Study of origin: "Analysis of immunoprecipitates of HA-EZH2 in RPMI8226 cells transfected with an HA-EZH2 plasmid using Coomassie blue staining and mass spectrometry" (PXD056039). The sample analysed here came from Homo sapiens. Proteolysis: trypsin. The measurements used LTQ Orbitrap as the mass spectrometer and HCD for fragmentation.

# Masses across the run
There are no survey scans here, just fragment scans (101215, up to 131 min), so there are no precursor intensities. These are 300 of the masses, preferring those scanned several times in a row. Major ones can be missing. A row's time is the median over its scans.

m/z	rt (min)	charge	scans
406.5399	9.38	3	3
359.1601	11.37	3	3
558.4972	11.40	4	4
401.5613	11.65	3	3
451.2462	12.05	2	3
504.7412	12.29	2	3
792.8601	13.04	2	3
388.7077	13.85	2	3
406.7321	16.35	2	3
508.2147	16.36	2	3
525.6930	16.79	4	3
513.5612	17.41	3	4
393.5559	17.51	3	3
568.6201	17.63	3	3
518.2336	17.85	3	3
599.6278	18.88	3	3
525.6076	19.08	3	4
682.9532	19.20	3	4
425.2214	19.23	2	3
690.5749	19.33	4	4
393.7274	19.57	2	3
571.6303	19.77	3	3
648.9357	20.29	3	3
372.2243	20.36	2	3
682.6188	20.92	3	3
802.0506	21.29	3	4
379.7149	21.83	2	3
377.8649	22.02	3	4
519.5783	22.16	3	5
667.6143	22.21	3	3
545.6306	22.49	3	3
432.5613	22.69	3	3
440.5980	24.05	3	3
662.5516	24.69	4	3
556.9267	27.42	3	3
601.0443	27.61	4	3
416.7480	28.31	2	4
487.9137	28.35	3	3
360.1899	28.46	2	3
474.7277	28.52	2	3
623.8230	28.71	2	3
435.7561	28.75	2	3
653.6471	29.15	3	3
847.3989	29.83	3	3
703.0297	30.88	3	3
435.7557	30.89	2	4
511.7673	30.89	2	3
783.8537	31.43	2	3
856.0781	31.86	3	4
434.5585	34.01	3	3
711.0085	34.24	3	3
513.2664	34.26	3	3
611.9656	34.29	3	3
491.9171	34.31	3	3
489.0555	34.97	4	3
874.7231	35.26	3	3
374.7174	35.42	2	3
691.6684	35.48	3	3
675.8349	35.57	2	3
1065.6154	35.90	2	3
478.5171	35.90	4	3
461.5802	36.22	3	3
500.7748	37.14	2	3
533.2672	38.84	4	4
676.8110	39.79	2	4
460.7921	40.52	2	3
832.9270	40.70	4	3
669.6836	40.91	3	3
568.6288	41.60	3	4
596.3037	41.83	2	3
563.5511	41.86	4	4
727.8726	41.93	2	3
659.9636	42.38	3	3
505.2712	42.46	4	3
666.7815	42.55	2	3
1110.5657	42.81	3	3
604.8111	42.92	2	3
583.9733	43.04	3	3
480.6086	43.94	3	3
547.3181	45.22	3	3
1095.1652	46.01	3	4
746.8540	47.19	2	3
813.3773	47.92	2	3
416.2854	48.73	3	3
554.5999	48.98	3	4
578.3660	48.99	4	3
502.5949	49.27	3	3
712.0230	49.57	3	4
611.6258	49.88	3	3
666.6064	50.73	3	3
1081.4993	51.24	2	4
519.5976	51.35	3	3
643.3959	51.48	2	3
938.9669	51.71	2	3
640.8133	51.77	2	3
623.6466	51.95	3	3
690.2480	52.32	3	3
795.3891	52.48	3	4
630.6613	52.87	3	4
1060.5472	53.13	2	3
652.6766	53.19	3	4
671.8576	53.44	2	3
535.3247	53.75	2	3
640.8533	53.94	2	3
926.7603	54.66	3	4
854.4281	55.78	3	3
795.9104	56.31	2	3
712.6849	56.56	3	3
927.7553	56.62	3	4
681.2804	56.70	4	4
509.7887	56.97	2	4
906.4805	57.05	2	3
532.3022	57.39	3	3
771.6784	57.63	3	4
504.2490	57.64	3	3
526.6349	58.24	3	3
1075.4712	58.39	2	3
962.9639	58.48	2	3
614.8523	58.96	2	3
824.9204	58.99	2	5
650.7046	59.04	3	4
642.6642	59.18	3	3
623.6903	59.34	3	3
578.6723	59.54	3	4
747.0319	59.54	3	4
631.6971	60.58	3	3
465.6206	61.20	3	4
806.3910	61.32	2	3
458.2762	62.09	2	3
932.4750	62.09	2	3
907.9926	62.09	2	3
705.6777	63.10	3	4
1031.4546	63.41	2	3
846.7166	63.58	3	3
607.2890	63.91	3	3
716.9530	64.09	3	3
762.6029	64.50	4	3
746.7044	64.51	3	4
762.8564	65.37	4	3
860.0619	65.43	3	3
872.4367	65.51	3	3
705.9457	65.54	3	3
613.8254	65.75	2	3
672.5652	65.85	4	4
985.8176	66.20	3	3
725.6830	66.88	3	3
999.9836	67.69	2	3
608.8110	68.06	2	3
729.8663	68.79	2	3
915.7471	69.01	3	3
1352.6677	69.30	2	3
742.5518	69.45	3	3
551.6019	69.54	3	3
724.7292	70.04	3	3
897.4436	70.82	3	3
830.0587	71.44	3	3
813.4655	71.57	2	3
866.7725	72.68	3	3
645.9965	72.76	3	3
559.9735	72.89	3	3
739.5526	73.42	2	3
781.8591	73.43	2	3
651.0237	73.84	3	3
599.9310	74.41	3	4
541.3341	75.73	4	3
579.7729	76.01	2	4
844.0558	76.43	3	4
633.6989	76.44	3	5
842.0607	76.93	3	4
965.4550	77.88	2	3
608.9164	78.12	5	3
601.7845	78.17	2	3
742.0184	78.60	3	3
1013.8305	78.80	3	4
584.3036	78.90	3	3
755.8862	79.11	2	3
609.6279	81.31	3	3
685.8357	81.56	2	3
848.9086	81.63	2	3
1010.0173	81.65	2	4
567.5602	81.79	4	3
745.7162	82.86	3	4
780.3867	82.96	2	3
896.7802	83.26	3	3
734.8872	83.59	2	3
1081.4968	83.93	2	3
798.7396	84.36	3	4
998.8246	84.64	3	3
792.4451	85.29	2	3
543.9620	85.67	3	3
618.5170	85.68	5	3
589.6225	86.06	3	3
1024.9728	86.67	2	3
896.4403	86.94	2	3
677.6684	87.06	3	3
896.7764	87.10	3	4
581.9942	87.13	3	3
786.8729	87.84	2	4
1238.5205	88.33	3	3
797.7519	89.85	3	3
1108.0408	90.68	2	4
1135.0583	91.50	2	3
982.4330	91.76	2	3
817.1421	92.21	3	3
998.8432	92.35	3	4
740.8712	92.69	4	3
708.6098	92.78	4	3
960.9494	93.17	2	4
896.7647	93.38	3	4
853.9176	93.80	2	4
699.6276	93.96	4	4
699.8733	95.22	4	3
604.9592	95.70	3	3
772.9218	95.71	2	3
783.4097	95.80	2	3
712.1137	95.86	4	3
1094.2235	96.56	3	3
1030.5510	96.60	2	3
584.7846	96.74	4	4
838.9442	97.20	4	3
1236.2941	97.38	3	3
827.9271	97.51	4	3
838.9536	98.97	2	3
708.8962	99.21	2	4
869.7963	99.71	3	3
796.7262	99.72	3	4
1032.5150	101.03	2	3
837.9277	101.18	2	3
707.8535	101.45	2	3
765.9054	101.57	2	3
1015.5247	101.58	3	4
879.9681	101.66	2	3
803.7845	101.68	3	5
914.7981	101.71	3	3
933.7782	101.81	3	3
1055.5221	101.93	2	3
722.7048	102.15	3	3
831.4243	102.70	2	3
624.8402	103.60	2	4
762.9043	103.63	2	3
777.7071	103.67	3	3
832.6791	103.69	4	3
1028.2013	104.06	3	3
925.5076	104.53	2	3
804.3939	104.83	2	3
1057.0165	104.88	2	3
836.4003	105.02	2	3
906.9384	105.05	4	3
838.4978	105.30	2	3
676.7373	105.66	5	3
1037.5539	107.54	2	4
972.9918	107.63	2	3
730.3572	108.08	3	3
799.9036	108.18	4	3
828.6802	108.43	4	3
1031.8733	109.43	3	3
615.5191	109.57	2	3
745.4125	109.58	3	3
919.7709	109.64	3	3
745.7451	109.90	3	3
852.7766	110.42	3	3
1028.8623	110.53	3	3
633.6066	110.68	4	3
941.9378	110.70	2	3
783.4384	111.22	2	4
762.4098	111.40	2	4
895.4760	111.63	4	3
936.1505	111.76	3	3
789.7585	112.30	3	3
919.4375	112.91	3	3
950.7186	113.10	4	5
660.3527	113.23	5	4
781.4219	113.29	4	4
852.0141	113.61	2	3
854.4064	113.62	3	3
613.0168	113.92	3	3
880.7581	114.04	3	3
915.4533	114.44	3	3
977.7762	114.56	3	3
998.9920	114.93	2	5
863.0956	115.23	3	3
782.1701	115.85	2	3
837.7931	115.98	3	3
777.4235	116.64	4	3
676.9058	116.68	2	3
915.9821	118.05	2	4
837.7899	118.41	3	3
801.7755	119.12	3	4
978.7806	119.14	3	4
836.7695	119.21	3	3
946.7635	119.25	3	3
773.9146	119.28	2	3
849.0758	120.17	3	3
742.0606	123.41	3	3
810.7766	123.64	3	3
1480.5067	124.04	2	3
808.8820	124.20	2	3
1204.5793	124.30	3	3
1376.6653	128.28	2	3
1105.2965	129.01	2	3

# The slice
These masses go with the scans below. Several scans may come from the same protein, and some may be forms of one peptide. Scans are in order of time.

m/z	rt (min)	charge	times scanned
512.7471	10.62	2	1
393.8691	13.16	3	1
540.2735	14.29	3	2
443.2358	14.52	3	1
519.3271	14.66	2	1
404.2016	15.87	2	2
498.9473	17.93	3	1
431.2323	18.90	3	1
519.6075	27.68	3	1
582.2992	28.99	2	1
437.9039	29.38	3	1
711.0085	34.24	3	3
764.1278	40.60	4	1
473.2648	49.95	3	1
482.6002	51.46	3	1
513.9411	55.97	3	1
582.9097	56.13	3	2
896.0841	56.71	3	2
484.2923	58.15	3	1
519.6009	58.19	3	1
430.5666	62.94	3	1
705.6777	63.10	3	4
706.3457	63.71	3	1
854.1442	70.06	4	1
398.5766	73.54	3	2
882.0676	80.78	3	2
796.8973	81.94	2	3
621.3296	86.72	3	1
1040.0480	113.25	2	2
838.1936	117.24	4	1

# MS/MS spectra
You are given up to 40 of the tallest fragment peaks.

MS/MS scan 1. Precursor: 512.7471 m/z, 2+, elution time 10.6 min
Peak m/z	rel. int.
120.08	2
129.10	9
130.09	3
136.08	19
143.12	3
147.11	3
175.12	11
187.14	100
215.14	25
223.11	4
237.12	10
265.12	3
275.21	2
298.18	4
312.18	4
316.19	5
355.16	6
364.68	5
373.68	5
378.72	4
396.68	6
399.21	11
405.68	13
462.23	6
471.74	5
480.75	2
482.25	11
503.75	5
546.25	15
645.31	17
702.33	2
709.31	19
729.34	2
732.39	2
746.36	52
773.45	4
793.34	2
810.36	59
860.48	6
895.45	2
Annotated peaks: 175.12 y1+ +R | 312.18 y2+ +H | 399.21 y3+ +S | 546.25 y4+ +M(ox) | 709.31 y5+ +Y | 355.16 y5++ | 810.36 y6+ +T | 405.68 y6++ | 462.23 y7++ +L | 215.14 b2+ +TL | 316.19 b3+ +T | 482.25 y4-CH4SO+ | 645.31 y5-CH4SO+ | 746.36 y6-CH4SO+ | 793.34 y6-NH3+ | 373.68 y6-CH4SO++ | 396.68 y6-H2O++ | 298.18 b3-H2O+ | 187.14 a2+ | 480.75 precursor-CH4SO++ | 503.75 precursor-H2O++ | 237.12 internal-TY-CO | 265.12 internal-TY | 136.08 Imm-Y
Proposed peptide: TLTYM(ox)SHR
Confidence: 99%
Alternatives: none

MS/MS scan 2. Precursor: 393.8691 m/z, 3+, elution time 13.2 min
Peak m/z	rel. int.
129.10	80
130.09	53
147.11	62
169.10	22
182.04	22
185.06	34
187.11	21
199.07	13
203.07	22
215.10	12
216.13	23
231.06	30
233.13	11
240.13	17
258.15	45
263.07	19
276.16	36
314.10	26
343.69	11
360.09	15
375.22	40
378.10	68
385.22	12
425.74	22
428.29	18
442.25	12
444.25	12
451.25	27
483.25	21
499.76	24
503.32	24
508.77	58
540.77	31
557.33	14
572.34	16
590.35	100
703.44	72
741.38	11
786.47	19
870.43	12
Annotated peaks: 147.11 y1+ +K | 276.16 y2+ +E | 375.22 y3+ +V | 503.32 y4+ +K | 590.35 y5+ +S | 703.44 y6+ +L | 425.74 y7++ +M(ox) | 483.25 y8++ +D | 540.77 y9++ +D | 215.10 b2+ +VD | 129.10 y1-H2O+ | 130.09 y1-NH3+ | 258.15 y2-H2O+ | 572.34 y5-H2O+ | 786.47 y7-CH4SO+ | 451.25 y8-CH4SO++ | 508.77 y9-CH4SO++ | 741.38 b7-CH4SO+ | 187.11 a2+ | 203.07 internal-DD-CO | 216.13 internal-SK | 231.06 internal-DD | 263.07 internal-DM(ox) | 378.10 internal-DDM(ox) | 428.29 internal-LSKV | 444.25 internal-SKVE
Proposed peptide: VDDM(ox)LSKVEK
Confidence: 99%
Alternatives: none

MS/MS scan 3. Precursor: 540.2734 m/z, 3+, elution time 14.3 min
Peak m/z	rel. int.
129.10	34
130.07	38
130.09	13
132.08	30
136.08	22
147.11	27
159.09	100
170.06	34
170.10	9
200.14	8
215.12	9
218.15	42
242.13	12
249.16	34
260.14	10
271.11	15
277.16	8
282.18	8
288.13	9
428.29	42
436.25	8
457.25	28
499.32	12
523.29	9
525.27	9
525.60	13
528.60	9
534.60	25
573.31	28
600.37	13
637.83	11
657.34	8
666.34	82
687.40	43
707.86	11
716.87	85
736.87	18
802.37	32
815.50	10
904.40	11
Annotated peaks: 147.11 y1+ +K | 218.15 y2+ +A | 428.29 y4+ +PI | 499.32 y5+ +A | 600.37 y6+ +T | 687.40 y7+ +S | 815.50 y8+ +K | 573.31 y11++ +TND | 637.83 y12++ +E | 666.34 y13++ +G | 716.87 y14++ +T | 288.13 b2+ +WT | 129.10 y1-H2O+ | 130.09 y1-NH3+ | 200.14 y2-H2O+ | 457.25 y9-NH3++ | 657.34 y13-H2O++ | 707.86 y14-H2O++ | 260.14 a2+ | 534.60 precursor-NH3+++ | 282.18 internal-API | 159.09 Imm-W
Proposed peptide: WTGETNDKSTAPIAK
Confidence: 99%
Alternatives: none

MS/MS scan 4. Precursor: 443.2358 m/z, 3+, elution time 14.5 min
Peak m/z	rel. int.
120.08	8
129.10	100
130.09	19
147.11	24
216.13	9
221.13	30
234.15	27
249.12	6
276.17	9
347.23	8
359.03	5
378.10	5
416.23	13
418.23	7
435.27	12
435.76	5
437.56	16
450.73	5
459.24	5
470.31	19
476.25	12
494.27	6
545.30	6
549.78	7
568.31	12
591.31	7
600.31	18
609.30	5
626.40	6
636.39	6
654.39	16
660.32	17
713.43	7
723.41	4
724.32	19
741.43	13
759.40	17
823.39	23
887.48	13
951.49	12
Annotated peaks: 147.11 y1+ +K | 234.15 y2+ +S | 347.23 y3+ +L | 494.27 y4+ +M(ox) | 609.30 y5+ +D | 724.32 y6+ +D | 823.39 y7+ +V | 951.49 y8+ +K | 476.25 y8++ | 549.78 y9++ +F | 600.31 y10++ +T | 129.10 y1-H2O+ | 130.09 y1-NH3+ | 216.13 y2-H2O+ | 545.30 y5-CH4SO+ | 660.32 y6-CH4SO+ | 887.48 y8-CH4SO+ | 568.31 y10-CH4SO++ | 437.56 precursor-NH3+++ | 378.10 internal-DDM(ox) | 120.08 Imm-F
Proposed peptide: KTFKVDDM(ox)LSK
Confidence: 99%
Alternatives: none

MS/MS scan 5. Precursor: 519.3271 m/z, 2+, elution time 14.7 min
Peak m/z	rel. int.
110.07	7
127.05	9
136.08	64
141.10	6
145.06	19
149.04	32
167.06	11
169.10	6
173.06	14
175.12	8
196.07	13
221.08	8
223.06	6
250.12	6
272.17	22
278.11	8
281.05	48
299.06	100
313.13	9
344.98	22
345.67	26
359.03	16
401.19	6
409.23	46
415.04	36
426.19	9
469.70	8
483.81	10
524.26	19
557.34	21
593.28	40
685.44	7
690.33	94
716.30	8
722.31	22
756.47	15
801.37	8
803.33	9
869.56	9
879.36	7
Annotated peaks: 175.12 y1+ +R | 557.34 y5+ | 685.44 y6+ +K | 756.47 y7+ +A | 869.56 y8+ +I | 483.81 y9++ +P | 169.10 b2+ +AP | 141.10 a2+
Proposed peptide: APIAKPLATR
Confidence: 90%
Alternatives: none

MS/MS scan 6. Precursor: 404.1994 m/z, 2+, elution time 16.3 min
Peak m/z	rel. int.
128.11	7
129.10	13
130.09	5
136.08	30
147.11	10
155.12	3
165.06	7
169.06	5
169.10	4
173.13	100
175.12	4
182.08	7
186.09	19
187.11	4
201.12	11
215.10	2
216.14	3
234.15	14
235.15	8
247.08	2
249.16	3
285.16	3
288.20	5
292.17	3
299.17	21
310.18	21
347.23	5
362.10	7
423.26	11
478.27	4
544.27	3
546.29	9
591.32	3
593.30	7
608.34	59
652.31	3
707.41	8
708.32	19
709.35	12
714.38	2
Compared with scan 4, the neutral mass is about 520.30 Da lighter. Shared peaks include scan 4's y1+, y2+ and y3+.
Annotated peaks: 147.11 y1+ +K | 234.15 y2+ +S | 347.23 y3+ +L | 478.27 y4+ +M | 593.30 y5+ +D | 708.32 y6+ +D | 215.10 b2+ +VD | 129.10 y1-H2O+ | 130.09 y1-NH3+ | 216.14 y2-H2O+ | 187.11 a2+
Proposed peptide: VDDMLSK
Confidence: 99%
Alternatives: none

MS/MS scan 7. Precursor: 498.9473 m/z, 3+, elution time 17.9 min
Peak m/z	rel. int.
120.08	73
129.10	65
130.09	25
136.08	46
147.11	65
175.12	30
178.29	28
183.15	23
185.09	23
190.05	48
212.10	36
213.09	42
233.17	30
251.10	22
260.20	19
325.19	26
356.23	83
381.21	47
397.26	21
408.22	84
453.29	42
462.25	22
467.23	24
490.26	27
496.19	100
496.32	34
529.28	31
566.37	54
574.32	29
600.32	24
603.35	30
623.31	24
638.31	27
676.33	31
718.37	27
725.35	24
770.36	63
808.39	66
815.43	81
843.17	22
Annotated peaks: 147.11 y1+ +K | 603.35 y5+ | 718.37 y6+ +D | 815.43 y7+ +P | 408.22 y7++ | 356.23 b3+ +KQV | 453.29 b4+ +P | 566.37 b5+ +L | 129.10 y1-H2O+ | 130.09 y1-NH3+ | 120.08 b2-H2O++ | 325.19 internal-QVP
Proposed peptide: KQVPLNPDLNQTK
Confidence: 99%
Alternatives: none

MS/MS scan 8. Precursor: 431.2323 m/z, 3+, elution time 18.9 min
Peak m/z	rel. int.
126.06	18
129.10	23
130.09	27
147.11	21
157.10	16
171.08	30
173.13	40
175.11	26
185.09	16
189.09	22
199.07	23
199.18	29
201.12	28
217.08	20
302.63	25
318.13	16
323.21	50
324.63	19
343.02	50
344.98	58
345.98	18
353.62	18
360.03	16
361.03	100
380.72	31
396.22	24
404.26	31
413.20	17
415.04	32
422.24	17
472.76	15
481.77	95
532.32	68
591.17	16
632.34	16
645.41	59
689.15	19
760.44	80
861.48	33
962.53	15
Annotated peaks: 147.11 y1+ +K | 404.26 y3+ +TR | 532.32 y4+ +Q | 645.41 y5+ +L | 323.21 y5++ | 760.44 y6+ +D | 380.72 y6++ | 861.48 y7+ +T | 962.53 y8+ +T | 481.77 y8++ | 217.08 b2+ +ES | 129.10 y1-H2O+ | 130.09 y1-NH3+ | 422.24 y7-H2O++ | 472.76 y8-H2O++ | 199.07 b2-H2O+ | 413.20 b4-H2O+ | 189.09 a2+ | 173.13 internal-SL-CO | 201.12 internal-SL | 318.13 internal-TTD
Proposed peptide: ESLTTDLQTRK
Confidence: 99%
Alternatives: none

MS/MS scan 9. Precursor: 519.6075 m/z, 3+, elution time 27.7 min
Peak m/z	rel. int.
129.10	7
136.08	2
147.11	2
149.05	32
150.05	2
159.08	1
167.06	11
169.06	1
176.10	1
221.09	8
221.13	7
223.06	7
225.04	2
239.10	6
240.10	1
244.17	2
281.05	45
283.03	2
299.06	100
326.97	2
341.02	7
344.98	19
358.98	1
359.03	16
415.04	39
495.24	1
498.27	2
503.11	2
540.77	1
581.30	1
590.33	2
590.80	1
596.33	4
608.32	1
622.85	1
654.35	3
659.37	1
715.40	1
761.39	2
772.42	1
Annotated peaks: 147.11 y1+ +K | 540.77 y9++ | 654.35 y11++ +KV | 129.10 y1-H2O+ | 581.30 y10-H2O++ | 221.13 a2+
Proposed peptide: TFKVDDM(ox)LSKVEK isolated at M+1
Confidence: 35%
Alternatives: none

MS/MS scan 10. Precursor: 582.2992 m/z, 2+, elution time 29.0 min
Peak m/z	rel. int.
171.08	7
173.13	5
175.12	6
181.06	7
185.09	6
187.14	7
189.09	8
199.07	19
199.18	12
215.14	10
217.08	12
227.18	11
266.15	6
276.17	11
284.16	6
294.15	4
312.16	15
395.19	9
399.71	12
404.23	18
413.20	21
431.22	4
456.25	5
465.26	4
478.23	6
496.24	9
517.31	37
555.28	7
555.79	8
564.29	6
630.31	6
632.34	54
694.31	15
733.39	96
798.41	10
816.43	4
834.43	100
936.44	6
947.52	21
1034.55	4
Against scan 8, this peptide measures about 128.09 Da lighter. Recurring here: that scan's b2+. Moved by the same mass: scan 8's y3+ to 276.17 (y2+ here), y4+ to 404.23 (y3+ here), y5+ to 517.31 (y4+ here), y6+ to 632.34 (y5+ here), y7+ to 733.39 (y6+ here).
Annotated peaks: 175.12 y1+ +R | 276.17 y2+ +T | 404.23 y3+ +Q | 517.31 y4+ +L | 632.34 y5+ +D | 733.39 y6+ +T | 834.43 y7+ +T | 947.52 y8+ +L | 1034.55 y9+ +S | 217.08 b2+ +ES | 431.22 b4+ +LT | 816.43 y7-H2O+ | 465.26 y8-H2O++ | 199.07 b2-H2O+ | 312.16 b3-H2O+ | 413.20 b4-H2O+ | 189.09 a2+ | 187.14 internal-LT-CO | 215.14 internal-LT
Proposed peptide: ESLTTDLQTR
Confidence: 99%
Alternatives: none

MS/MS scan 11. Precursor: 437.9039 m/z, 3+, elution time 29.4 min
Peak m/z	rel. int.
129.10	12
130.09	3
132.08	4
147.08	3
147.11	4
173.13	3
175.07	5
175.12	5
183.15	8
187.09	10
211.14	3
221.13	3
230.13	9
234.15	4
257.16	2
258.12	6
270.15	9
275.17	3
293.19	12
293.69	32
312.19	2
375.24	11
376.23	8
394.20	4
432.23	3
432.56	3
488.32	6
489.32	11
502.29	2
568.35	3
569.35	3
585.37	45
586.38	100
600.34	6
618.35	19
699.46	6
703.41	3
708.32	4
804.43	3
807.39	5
Compared with scan 4, the neutral mass is about 16.00 Da lighter. Recurring here: scan 4's y1+ and y2+. Moved by the same mass: scan 4's y6+ to 708.32, y7+ to 807.39.
Annotated peaks: 147.11 y1+ +K | 234.15 y2+ +S | 708.32 y6+ | 807.39 y7+ +V | 129.10 y1-H2O+ | 130.09 y1-NH3+ | 586.38 b5-H2O+ | 293.69 b5-H2O++ | 432.23 precursor-NH3+++ | 375.24 internal-FKV | 432.56 precursor-NH3+++ M+1
Proposed peptide: KTFKVDDMLSK
Confidence: 90%
Alternatives: none

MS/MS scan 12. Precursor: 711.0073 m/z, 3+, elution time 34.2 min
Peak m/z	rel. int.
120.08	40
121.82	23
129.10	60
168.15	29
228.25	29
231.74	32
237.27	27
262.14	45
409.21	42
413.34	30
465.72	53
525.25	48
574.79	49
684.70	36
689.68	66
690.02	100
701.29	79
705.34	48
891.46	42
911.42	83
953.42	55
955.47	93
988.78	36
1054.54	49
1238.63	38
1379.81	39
Annotated peaks: 262.14 y2+ +DK | 409.21 y3+ +F | 955.47 y8+ | 1054.54 y9+ +V | 701.29 b6+ | 465.72 b8++ +KT | 129.10 y1-H2O+ | 891.46 y8-CH4SO+ | 689.68 precursor-CH4SO+++ | 705.34 precursor-NH3+++ | 120.08 Imm-F | 690.02 precursor-CH4SO+++ M+1
Proposed peptide: NREDGEKTFVAQM(ox)TVFDK
Confidence: 90%
Alternatives: none

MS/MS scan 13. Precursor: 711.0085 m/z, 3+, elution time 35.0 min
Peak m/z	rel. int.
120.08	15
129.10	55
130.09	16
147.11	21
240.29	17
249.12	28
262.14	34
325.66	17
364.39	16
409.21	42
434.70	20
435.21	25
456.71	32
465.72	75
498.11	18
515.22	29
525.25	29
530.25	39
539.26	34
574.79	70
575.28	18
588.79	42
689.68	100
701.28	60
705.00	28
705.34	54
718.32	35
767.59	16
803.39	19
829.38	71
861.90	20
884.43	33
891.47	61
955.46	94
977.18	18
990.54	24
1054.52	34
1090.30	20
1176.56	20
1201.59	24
The same precursor as scan 12. Shared peaks include that scan's b6+, b8++, y2+, y3+, y8+ and y9+.
Annotated peaks: 147.11 y1+ +K | 262.14 y2+ +D | 409.21 y3+ +F | 884.43 y7+ | 955.46 y8+ +A | 1054.52 y9+ +V | 1201.59 y10+ +F | 515.22 b4+ | 701.28 b6+ +GE | 829.38 b7+ +K | 465.72 b8++ +T | 539.26 b9++ +F | 1176.56 b10+ +V | 588.79 b10++ | 861.90 b15++ | 129.10 y1-H2O+ | 130.09 y1-NH3+ | 891.47 y8-CH4SO+ | 456.71 b8-H2O++ | 530.25 b9-H2O++ | 689.68 precursor-CH4SO+++ | 705.00 precursor-H2O+++ | 705.34 precursor-NH3+++ | 249.12 internal-TF | 120.08 Imm-F
Proposed peptide: NREDGEKTFVAQM(ox)TVFDK
Confidence: 99%
Alternatives: none

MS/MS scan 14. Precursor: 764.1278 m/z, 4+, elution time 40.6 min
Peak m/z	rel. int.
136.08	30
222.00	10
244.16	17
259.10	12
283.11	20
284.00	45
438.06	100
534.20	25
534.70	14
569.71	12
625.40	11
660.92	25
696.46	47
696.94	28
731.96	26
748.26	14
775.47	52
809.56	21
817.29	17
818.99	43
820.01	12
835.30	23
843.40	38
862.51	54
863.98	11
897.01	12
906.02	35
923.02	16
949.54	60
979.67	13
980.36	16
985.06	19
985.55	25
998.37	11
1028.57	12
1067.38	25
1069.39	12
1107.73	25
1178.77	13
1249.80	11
Annotated peaks: 244.16 y2+ +PK | 809.56 y7+ | 979.67 y9+ +AV | 1107.73 y11+ +GA | 1178.77 y12+ +A | 1249.80 y13+ +A | 625.40 y13++ | 660.92 y14++ +A | 731.96 y16++ +AA | 775.47 y17++ +S | 818.99 y18++ +S | 862.51 y19++ +S | 906.02 y20++ +S | 949.54 y21++ +S | 985.06 y22++ +A | 1028.57 y23++ +S | 259.10 b4+ | 748.26 b10+ | 835.30 b11+ +S | 998.37 b12+ +Y | 897.01 y20-H2O++ | 817.29 b11-H2O+ | 980.36 b12-H2O+ | 1067.38 b13-H2O+ | 136.08 Imm-Y
Proposed peptide: SGGGSC(pam)GGGGSYSASSSSSAAAAAGAAVLPVKKPK
Confidence: 65%
Alternatives: none

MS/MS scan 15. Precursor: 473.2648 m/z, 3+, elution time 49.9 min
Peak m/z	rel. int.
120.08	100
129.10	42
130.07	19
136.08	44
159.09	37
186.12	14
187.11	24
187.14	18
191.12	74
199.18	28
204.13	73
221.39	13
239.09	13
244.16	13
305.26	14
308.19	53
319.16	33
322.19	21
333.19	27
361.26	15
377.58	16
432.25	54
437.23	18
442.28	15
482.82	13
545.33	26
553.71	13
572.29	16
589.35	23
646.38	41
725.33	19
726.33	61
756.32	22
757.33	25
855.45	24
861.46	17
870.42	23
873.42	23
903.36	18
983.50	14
Annotated peaks: 204.13 y2+ +GK | 319.16 y3+ +D | 432.25 y4+ +L | 545.33 y5+ +I | 646.38 y6+ +T | 322.19 b5++ | 437.23 b7++ +ET | 129.10 y1-H2O+ | 186.12 y2-H2O+ | 187.11 y2-NH3+ | 855.45 b7-H2O+ | 159.09 Imm-W
Proposed peptide: KRATWETILDGK
Confidence: 99%
Alternatives: none

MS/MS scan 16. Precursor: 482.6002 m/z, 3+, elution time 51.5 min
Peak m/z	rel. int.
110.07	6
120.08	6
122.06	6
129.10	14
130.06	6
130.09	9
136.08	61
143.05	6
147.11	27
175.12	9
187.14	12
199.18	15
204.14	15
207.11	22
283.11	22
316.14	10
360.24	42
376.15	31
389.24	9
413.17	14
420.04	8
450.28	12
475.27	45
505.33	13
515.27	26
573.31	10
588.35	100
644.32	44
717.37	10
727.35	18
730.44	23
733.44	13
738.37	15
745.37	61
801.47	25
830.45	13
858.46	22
Annotated peaks: 175.12 y1+ +R | 360.24 y3+ +GK | 475.27 y4+ +D | 588.35 y5+ +L | 515.27 b4+ | 644.32 b5+ +E | 745.37 b6+ +T | 858.46 b7+ +I | 727.35 b6-H2O+ | 717.37 a6+ | 830.45 a7+
Proposed peptide: RATWETILDGKR
Confidence: 99%
Alternatives: none

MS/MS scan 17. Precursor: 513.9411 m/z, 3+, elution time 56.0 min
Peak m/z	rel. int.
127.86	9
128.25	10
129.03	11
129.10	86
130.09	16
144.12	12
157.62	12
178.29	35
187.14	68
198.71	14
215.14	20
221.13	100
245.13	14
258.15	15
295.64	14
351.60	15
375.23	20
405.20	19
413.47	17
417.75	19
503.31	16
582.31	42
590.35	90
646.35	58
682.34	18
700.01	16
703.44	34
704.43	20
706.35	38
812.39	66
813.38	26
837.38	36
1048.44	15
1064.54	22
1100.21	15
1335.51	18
Compared with scan 2, the neutral mass is about 360.22 Da heavier. Recurring here: scan 2's y3+, y4+, y5+ and y6+.
Annotated peaks: 375.23 y3+ +VEK | 503.31 y4+ +K | 590.35 y5+ +S | 703.44 y6+ +L | 417.75 y7++ +M | 1064.54 y9+ +DD | 582.31 y10++ +V | 646.35 y11++ +K | 706.35 b6+ | 837.38 b7+ +M | 129.10 y1-H2O+ | 130.09 y1-NH3+ | 258.15 y2-H2O+ | 221.13 a2+
Proposed peptide: TFKVDDMLSKVEK
Confidence: 99%
Alternatives: none

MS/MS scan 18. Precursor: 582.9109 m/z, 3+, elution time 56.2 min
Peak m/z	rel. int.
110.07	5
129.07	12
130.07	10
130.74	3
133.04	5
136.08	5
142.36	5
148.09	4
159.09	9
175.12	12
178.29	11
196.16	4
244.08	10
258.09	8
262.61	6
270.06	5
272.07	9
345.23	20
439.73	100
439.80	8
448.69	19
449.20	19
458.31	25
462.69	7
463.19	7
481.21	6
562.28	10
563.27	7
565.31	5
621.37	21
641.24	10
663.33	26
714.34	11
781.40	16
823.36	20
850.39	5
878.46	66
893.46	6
Annotated peaks: 175.12 y1+ +R | 449.20 y3+ +NC(cam) | 562.28 y4+ +L | 663.33 y5+ +T | 823.36 y6+ +C(cam) | 481.21 b4+ | 641.24 b5+ +C(cam) | 462.69 b7++ +PW | 463.19 b4-H2O+ | 110.07 Imm-H | 133.04 Imm-C(cam) | 159.09 Imm-W
Proposed peptide: DDLHC(cam)PWC(cam)TLNC(cam)R
Confidence: 99%
Alternatives: none

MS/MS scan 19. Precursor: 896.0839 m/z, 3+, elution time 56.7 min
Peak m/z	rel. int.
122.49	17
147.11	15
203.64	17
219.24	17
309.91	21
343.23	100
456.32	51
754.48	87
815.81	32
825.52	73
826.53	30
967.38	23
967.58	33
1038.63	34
Annotated peaks: 147.11 y1+ +K | 343.23 y3+ +PV | 456.32 y4+ +L | 754.48 y8+ | 825.52 y9+ +A | 1038.63 y12+ +AAA
Proposed peptide: SGGGSC(cam)GGGGSYSASSSSSAAAAAGAAVLPVK
Confidence: 60%
Alternatives: none

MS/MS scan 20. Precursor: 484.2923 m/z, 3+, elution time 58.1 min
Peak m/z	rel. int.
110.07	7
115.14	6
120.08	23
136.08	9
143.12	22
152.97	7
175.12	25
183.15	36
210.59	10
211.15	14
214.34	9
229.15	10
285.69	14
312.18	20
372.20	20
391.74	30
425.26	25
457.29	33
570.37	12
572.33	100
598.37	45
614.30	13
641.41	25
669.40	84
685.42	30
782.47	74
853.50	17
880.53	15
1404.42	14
Annotated peaks: 175.12 y1+ +R | 312.18 y2+ +H | 425.26 y3+ +L | 572.33 y4+ +F | 685.42 y5+ +I | 782.47 y6+ +P | 391.74 y6++ | 853.50 y7+ +A | 372.20 b3+ +TRN | 598.37 b5+ +LI | 669.40 b6+ +A | 570.37 a5+ | 641.41 a6+ | 183.15 internal-PI-CO | 211.15 internal-PI | 110.07 Imm-H | 120.08 Imm-F
Proposed peptide: TRNLIAPIFLHR
Confidence: 99%
Alternatives: none

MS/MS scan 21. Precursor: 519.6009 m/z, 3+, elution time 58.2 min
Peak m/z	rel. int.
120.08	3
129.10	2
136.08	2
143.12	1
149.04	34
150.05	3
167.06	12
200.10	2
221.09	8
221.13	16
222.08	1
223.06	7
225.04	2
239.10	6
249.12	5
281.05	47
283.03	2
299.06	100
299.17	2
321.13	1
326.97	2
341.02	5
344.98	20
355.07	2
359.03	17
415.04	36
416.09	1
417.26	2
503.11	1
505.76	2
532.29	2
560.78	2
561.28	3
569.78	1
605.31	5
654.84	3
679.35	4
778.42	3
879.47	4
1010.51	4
Annotated peaks: 417.26 y3+ +KNR | 532.29 y4+ +D | 679.35 y5+ +F | 778.42 y6+ +V | 879.47 y7+ +T | 1010.51 y8+ +M | 505.76 y8++ | 569.78 y9++ +Q | 605.31 y10++ +A | 654.84 y11++ +V | 249.12 b2+ +TF | 560.78 y9-H2O++ | 561.28 y9-NH3++ | 221.13 a2+ | 120.08 Imm-F
Proposed peptide: TFVAQMTVFDKNR
Confidence: 99%
Alternatives: none

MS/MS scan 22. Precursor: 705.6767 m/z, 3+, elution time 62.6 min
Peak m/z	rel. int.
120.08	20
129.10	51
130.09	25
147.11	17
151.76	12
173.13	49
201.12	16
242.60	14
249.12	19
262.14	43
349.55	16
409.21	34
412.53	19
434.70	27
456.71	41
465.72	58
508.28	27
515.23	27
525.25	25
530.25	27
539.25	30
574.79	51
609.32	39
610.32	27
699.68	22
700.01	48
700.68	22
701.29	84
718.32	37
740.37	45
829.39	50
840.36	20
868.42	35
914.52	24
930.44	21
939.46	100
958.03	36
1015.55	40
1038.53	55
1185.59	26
Relative to scan 12, this peptide measures about 15.99 Da lighter. The peaks in common include that scan's b6+, b8++, y2+ and y3+. Moved by the same mass: scan 12's y8+ to 939.46, y9+ to 1038.53.
Annotated peaks: 147.11 y1+ +K | 262.14 y2+ +D | 409.21 y3+ +F | 508.28 y4+ +V | 609.32 y5+ +T | 740.37 y6+ +M | 868.42 y7+ +Q | 939.46 y8+ +A | 1038.53 y9+ +V | 1185.59 y10+ +F | 515.23 b4+ | 701.29 b6+ +GE | 829.39 b7+ +K | 930.44 b8+ +T | 465.72 b8++ | 539.25 b9++ +F | 129.10 y1-H2O+ | 130.09 y1-NH3+ | 456.71 b8-H2O++ | 530.25 b9-H2O++ | 699.68 precursor-H2O+++ | 700.01 precursor-NH3+++ | 173.13 internal-TV-CO | 201.12 internal-TV | 249.12 internal-TF | 120.08 Imm-F
Proposed peptide: NREDGEKTFVAQMTVFDK
Confidence: 99%
Alternatives: none

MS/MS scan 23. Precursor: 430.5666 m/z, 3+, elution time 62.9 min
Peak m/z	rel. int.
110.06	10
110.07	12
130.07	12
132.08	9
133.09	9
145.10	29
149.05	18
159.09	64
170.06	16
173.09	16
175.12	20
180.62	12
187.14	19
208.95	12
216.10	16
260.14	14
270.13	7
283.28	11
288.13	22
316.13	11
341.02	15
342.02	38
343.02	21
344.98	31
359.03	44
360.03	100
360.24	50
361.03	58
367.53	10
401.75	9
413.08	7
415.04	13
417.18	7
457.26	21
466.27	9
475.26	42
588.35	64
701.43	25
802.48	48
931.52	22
Relative to scan 16, this peptide measures about 156.10 Da lighter. Recurring here: scan 16's y1+, y3+, y4+ and y5+.
Annotated peaks: 175.12 y1+ +R | 360.24 y3+ +GK | 180.62 y3++ | 475.26 y4+ +D | 588.35 y5+ +L | 701.43 y6+ +I | 802.48 y7+ +T | 401.75 y7++ | 931.52 y8+ +E | 466.27 y8++ | 173.09 b2+ +AT | 145.10 a2+ | 260.14 internal-TW-CO | 270.13 internal-TW-H2O | 288.13 internal-TW | 316.13 internal-WE | 417.18 internal-TWE | 159.09 Imm-W
Proposed peptide: ATWETILDGKR
Confidence: 99%
Alternatives: none

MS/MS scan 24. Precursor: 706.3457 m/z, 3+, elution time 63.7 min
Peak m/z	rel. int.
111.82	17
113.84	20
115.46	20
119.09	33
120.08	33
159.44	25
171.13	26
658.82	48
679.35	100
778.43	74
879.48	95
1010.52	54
Annotated peaks: 679.35 y5+ | 778.43 y6+ +V | 879.48 y7+ +T | 1010.52 y8+ +M | 120.08 Imm-F
Proposed peptide: EDGEKTFVAQMTVFDKNR isolated at M+2
Confidence: 60%
Alternatives: none

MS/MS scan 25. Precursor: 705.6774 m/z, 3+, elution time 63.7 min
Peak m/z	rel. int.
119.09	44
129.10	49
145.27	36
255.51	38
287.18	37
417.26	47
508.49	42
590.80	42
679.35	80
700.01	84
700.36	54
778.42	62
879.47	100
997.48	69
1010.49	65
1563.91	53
Against scan 21, this peptide measures about 558.23 Da heavier. Recurring here: that scan's y3+, y5+, y6+, y7+ and y8+.
Annotated peaks: 417.26 y3+ +KNR | 679.35 y5+ +FD | 778.42 y6+ +V | 879.47 y7+ +T | 1010.49 y8+ +M | 700.01 precursor-NH3+++
Proposed peptide: EDGEKTFVAQMTVFDKNR
Confidence: 90%
Alternatives: none

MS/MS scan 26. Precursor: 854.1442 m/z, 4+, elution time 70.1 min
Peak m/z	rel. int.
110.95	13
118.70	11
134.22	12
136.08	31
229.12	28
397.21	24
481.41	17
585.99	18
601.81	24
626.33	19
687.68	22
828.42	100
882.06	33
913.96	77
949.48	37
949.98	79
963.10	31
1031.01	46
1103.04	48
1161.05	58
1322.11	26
Annotated peaks: 601.81 y10++ | 828.42 y14++ | 913.96 y16++ +GN | 949.48 y17++ +A | 1031.01 y18++ +Y | 687.68 y18+++ | 1103.04 y20++ +GS | 229.12 b2+ +ID | 397.21 b4-H2O+ | 136.08 Imm-Y | 949.98 y17++ M+1
Proposed peptide: IDVSINEC(cam)YDGSYAGNPQDIHRQPGFAFSR
Confidence: 90%
Alternatives: none

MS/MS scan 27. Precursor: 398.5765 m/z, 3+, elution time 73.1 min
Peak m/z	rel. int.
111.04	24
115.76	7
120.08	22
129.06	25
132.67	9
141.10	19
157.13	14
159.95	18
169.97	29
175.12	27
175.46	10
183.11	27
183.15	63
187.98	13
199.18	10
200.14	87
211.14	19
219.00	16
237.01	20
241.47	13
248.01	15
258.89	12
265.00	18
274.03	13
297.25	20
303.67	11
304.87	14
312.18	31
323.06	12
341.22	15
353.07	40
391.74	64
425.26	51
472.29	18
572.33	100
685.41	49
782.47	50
Relative to scan 20, the neutral mass is about 257.15 Da lighter. Shared peaks include that scan's y1+, y2+, y3+, y4+, y5+, y6+ and y6++. Shifted by that mass: scan 20's b5+ to 341.22 (b3+ here).
Annotated peaks: 175.12 y1+ +R | 312.18 y2+ +H | 425.26 y3+ +L | 572.33 y4+ +F | 685.41 y5+ +I | 782.47 y6+ +P | 391.74 y6++ | 341.22 b3+ +NLI | 200.14 a2+ | 183.15 internal-PI-CO | 211.14 internal-PI | 120.08 Imm-F
Proposed peptide: NLIAPIFLHR
Confidence: 99%
Alternatives: none

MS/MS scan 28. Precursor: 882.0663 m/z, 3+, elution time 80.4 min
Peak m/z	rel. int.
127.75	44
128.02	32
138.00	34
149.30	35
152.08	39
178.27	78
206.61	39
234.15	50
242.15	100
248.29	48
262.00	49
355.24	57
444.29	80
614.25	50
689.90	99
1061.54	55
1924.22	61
Annotated peaks: 234.15 y2+ +SK | 444.29 y4+ +PI | 242.15 b2+ +LQ | 355.24 b3+ +L
Proposed peptide: LQLLDGEYEVAM(ox)QEM(ox)EEC(cam)PISK
Confidence: 60%
Alternatives: none

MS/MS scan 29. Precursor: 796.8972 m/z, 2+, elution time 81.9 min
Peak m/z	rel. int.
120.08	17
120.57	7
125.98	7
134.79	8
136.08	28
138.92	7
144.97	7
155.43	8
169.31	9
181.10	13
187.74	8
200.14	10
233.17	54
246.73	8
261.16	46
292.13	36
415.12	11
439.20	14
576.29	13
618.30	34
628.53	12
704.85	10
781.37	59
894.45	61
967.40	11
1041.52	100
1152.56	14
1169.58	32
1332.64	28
Annotated peaks: 618.30 y5+ | 781.37 y6+ +Y | 894.45 y7+ +L | 1041.52 y8+ +F | 1169.58 y9+ +Q | 1332.64 y10+ +Y | 261.16 b2+ +IF | 576.29 y9-H2O++ | 233.17 a2+ | 292.13 internal-YQ | 120.08 Imm-F | 136.08 Imm-Y
Proposed peptide: IFYQFLYNNNTR
Confidence: 99%
Alternatives: none

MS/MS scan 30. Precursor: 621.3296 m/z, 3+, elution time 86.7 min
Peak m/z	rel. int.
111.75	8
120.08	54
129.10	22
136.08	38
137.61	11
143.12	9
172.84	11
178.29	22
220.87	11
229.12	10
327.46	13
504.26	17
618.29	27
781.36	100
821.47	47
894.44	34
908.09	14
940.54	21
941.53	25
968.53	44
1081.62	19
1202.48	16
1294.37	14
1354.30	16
Compared with scan 29, the neutral mass is about 269.19 Da heavier. Shared peaks include that scan's y5+, y6+ and y7+.
Annotated peaks: 504.26 y4+ | 618.29 y5+ +N | 781.36 y6+ +Y | 894.44 y7+ +L | 821.47 b6+ | 968.53 b7+ +F | 1081.62 b8+ +L | 940.54 a7+ | 120.08 Imm-F | 136.08 Imm-Y | 941.53 a7+ M+1
Proposed peptide: LRIFYQFLYNNNTR
Confidence: 90%
Alternatives: none

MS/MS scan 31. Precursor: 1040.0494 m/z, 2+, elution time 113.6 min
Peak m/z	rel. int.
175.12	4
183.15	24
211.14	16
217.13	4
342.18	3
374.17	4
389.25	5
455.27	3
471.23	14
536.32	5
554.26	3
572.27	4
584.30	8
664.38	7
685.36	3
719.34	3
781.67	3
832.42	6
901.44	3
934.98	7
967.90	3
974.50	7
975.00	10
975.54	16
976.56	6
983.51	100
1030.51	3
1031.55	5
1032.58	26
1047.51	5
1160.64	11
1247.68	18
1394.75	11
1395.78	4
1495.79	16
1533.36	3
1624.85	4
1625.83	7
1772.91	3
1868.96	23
Annotated peaks: 175.12 y1+ +R | 389.25 y3+ +TL | 536.32 y4+ +F | 664.38 y5+ +Q | 1032.58 y9+ | 1160.64 y10+ +Q | 1247.68 y11+ +S | 1394.75 y12+ +F | 1495.79 y13+ +T | 1624.85 y14+ +E | 1868.96 y16+ +PF | 934.98 y16++ | 983.51 y17++ +P | 211.14 b2+ +LP | 455.27 b4+ +PF | 584.30 b5+ +E | 685.36 b6+ +T | 832.42 b7+ +F | 1047.51 b9+ +SQ | 974.50 y17-H2O++ | 975.00 y17-NH3++ | 901.44 b8-H2O+ | 183.15 a2+ | 1031.55 precursor-NH3++ | 342.18 internal-PPF | 374.17 internal-PFE | 471.23 internal-PPFE | 572.27 internal-PPFET | 719.34 internal-PPFETF
Proposed peptide: LPPFETFSQGPTLQFTLR
Confidence: 99%
Alternatives: none

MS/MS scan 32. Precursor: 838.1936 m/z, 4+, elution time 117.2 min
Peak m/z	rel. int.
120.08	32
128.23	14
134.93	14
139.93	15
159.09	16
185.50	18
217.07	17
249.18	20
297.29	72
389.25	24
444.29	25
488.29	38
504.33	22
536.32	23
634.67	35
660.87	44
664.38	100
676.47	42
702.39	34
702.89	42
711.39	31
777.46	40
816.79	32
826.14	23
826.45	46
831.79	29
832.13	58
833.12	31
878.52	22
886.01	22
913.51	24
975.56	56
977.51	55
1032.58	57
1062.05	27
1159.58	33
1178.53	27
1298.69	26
Compared with scan 31, this peptide measures about 1270.66 Da heavier. Recurring here: that scan's y3+, y4+, y5+ and y9+.
Annotated peaks: 389.25 y3+ +TLR | 536.32 y4+ +F | 664.38 y5+ +Q | 777.46 y6+ +L | 878.52 y7+ +T | 975.56 y8+ +P | 488.29 y8++ | 1032.58 y9+ +G | 1159.58 b20++ | 120.08 Imm-F | 159.09 Imm-W
Proposed peptide: ATWETILDGKRLPPFETFSQGPTLQFTLR
Confidence: 90%
Alternatives: none

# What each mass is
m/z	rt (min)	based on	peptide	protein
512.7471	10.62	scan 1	TLTYM(ox)SHR	SUZ12
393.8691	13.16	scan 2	VDDM(ox)LSKVEK	SUZ12
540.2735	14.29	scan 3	WTGETNDKSTAPIAK	SUZ12
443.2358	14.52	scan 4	KTFKVDDM(ox)LSK	SUZ12
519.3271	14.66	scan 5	APIAKPLATR	SUZ12
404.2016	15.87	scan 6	VDDMLSK	SUZ12
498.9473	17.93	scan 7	KQVPLNPDLNQTK	SUZ12
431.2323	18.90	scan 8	ESLTTDLQTRK	SUZ12
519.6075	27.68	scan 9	TFKVDDM(ox)LSKVEK isolated at M+1 (only a guess)	SUZ12, if the peptide is right
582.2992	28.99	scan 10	ESLTTDLQTR	SUZ12
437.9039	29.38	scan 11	KTFKVDDMLSK	SUZ12
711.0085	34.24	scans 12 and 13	NREDGEKTFVAQM(ox)TVFDK	SUZ12
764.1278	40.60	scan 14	SGGGSC(pam)GGGGSYSASSSSSAAAAAGAAVLPVKKPK (uncertain)	SUZ12, if the peptide is right
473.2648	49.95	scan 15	KRATWETILDGK	SUZ12
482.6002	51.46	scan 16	RATWETILDGKR	SUZ12
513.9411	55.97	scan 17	TFKVDDMLSKVEK	SUZ12
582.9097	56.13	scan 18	DDLHC(cam)PWC(cam)TLNC(cam)R	SUZ12
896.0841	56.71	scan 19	SGGGSC(cam)GGGGSYSASSSSSAAAAAGAAVLPVK (uncertain)	SUZ12, if the peptide is right
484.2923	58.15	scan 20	TRNLIAPIFLHR	SUZ12
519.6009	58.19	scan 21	TFVAQMTVFDKNR	SUZ12
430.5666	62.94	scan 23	ATWETILDGKR	SUZ12
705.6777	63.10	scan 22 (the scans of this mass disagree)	NREDGEKTFVAQMTVFDK	SUZ12
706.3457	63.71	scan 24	EDGEKTFVAQMTVFDKNR isolated at M+2 (uncertain)	SUZ12, if the peptide is right
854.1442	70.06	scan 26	IDVSINEC(cam)YDGSYAGNPQDIHRQPGFAFSR	SUZ12
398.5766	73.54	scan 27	NLIAPIFLHR	SUZ12
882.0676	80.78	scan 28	LQLLDGEYEVAM(ox)QEM(ox)EEC(cam)PISK (uncertain)	SUZ12, if the peptide is right
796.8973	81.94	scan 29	IFYQFLYNNNTR	SUZ12
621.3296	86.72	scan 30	LRIFYQFLYNNNTR	SUZ12
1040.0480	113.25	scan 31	LPPFETFSQGPTLQFTLR	SUZ12
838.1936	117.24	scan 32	ATWETILDGKRLPPFETFSQGPTLQFTLR	SUZ12

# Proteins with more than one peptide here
- Scans 1, 2, 3, 4, 5, 6, 7, 8, 10, 11, 12, 13, 15, 16, 17, 18, 20, 21, 22, 23, 25, 26, 27, 29, 30, 31 and 32: 24 peptides of Polycomb protein SUZ12 (SUZ12, Q15022). These scans cover residues 102-121, 130-143, 211-223, 287-306, 330-380, 404-414, 426-439, 446-458 and 487-516 of its 739 residues. Scans 9, 14, 19, 24 and 28 may belong here too.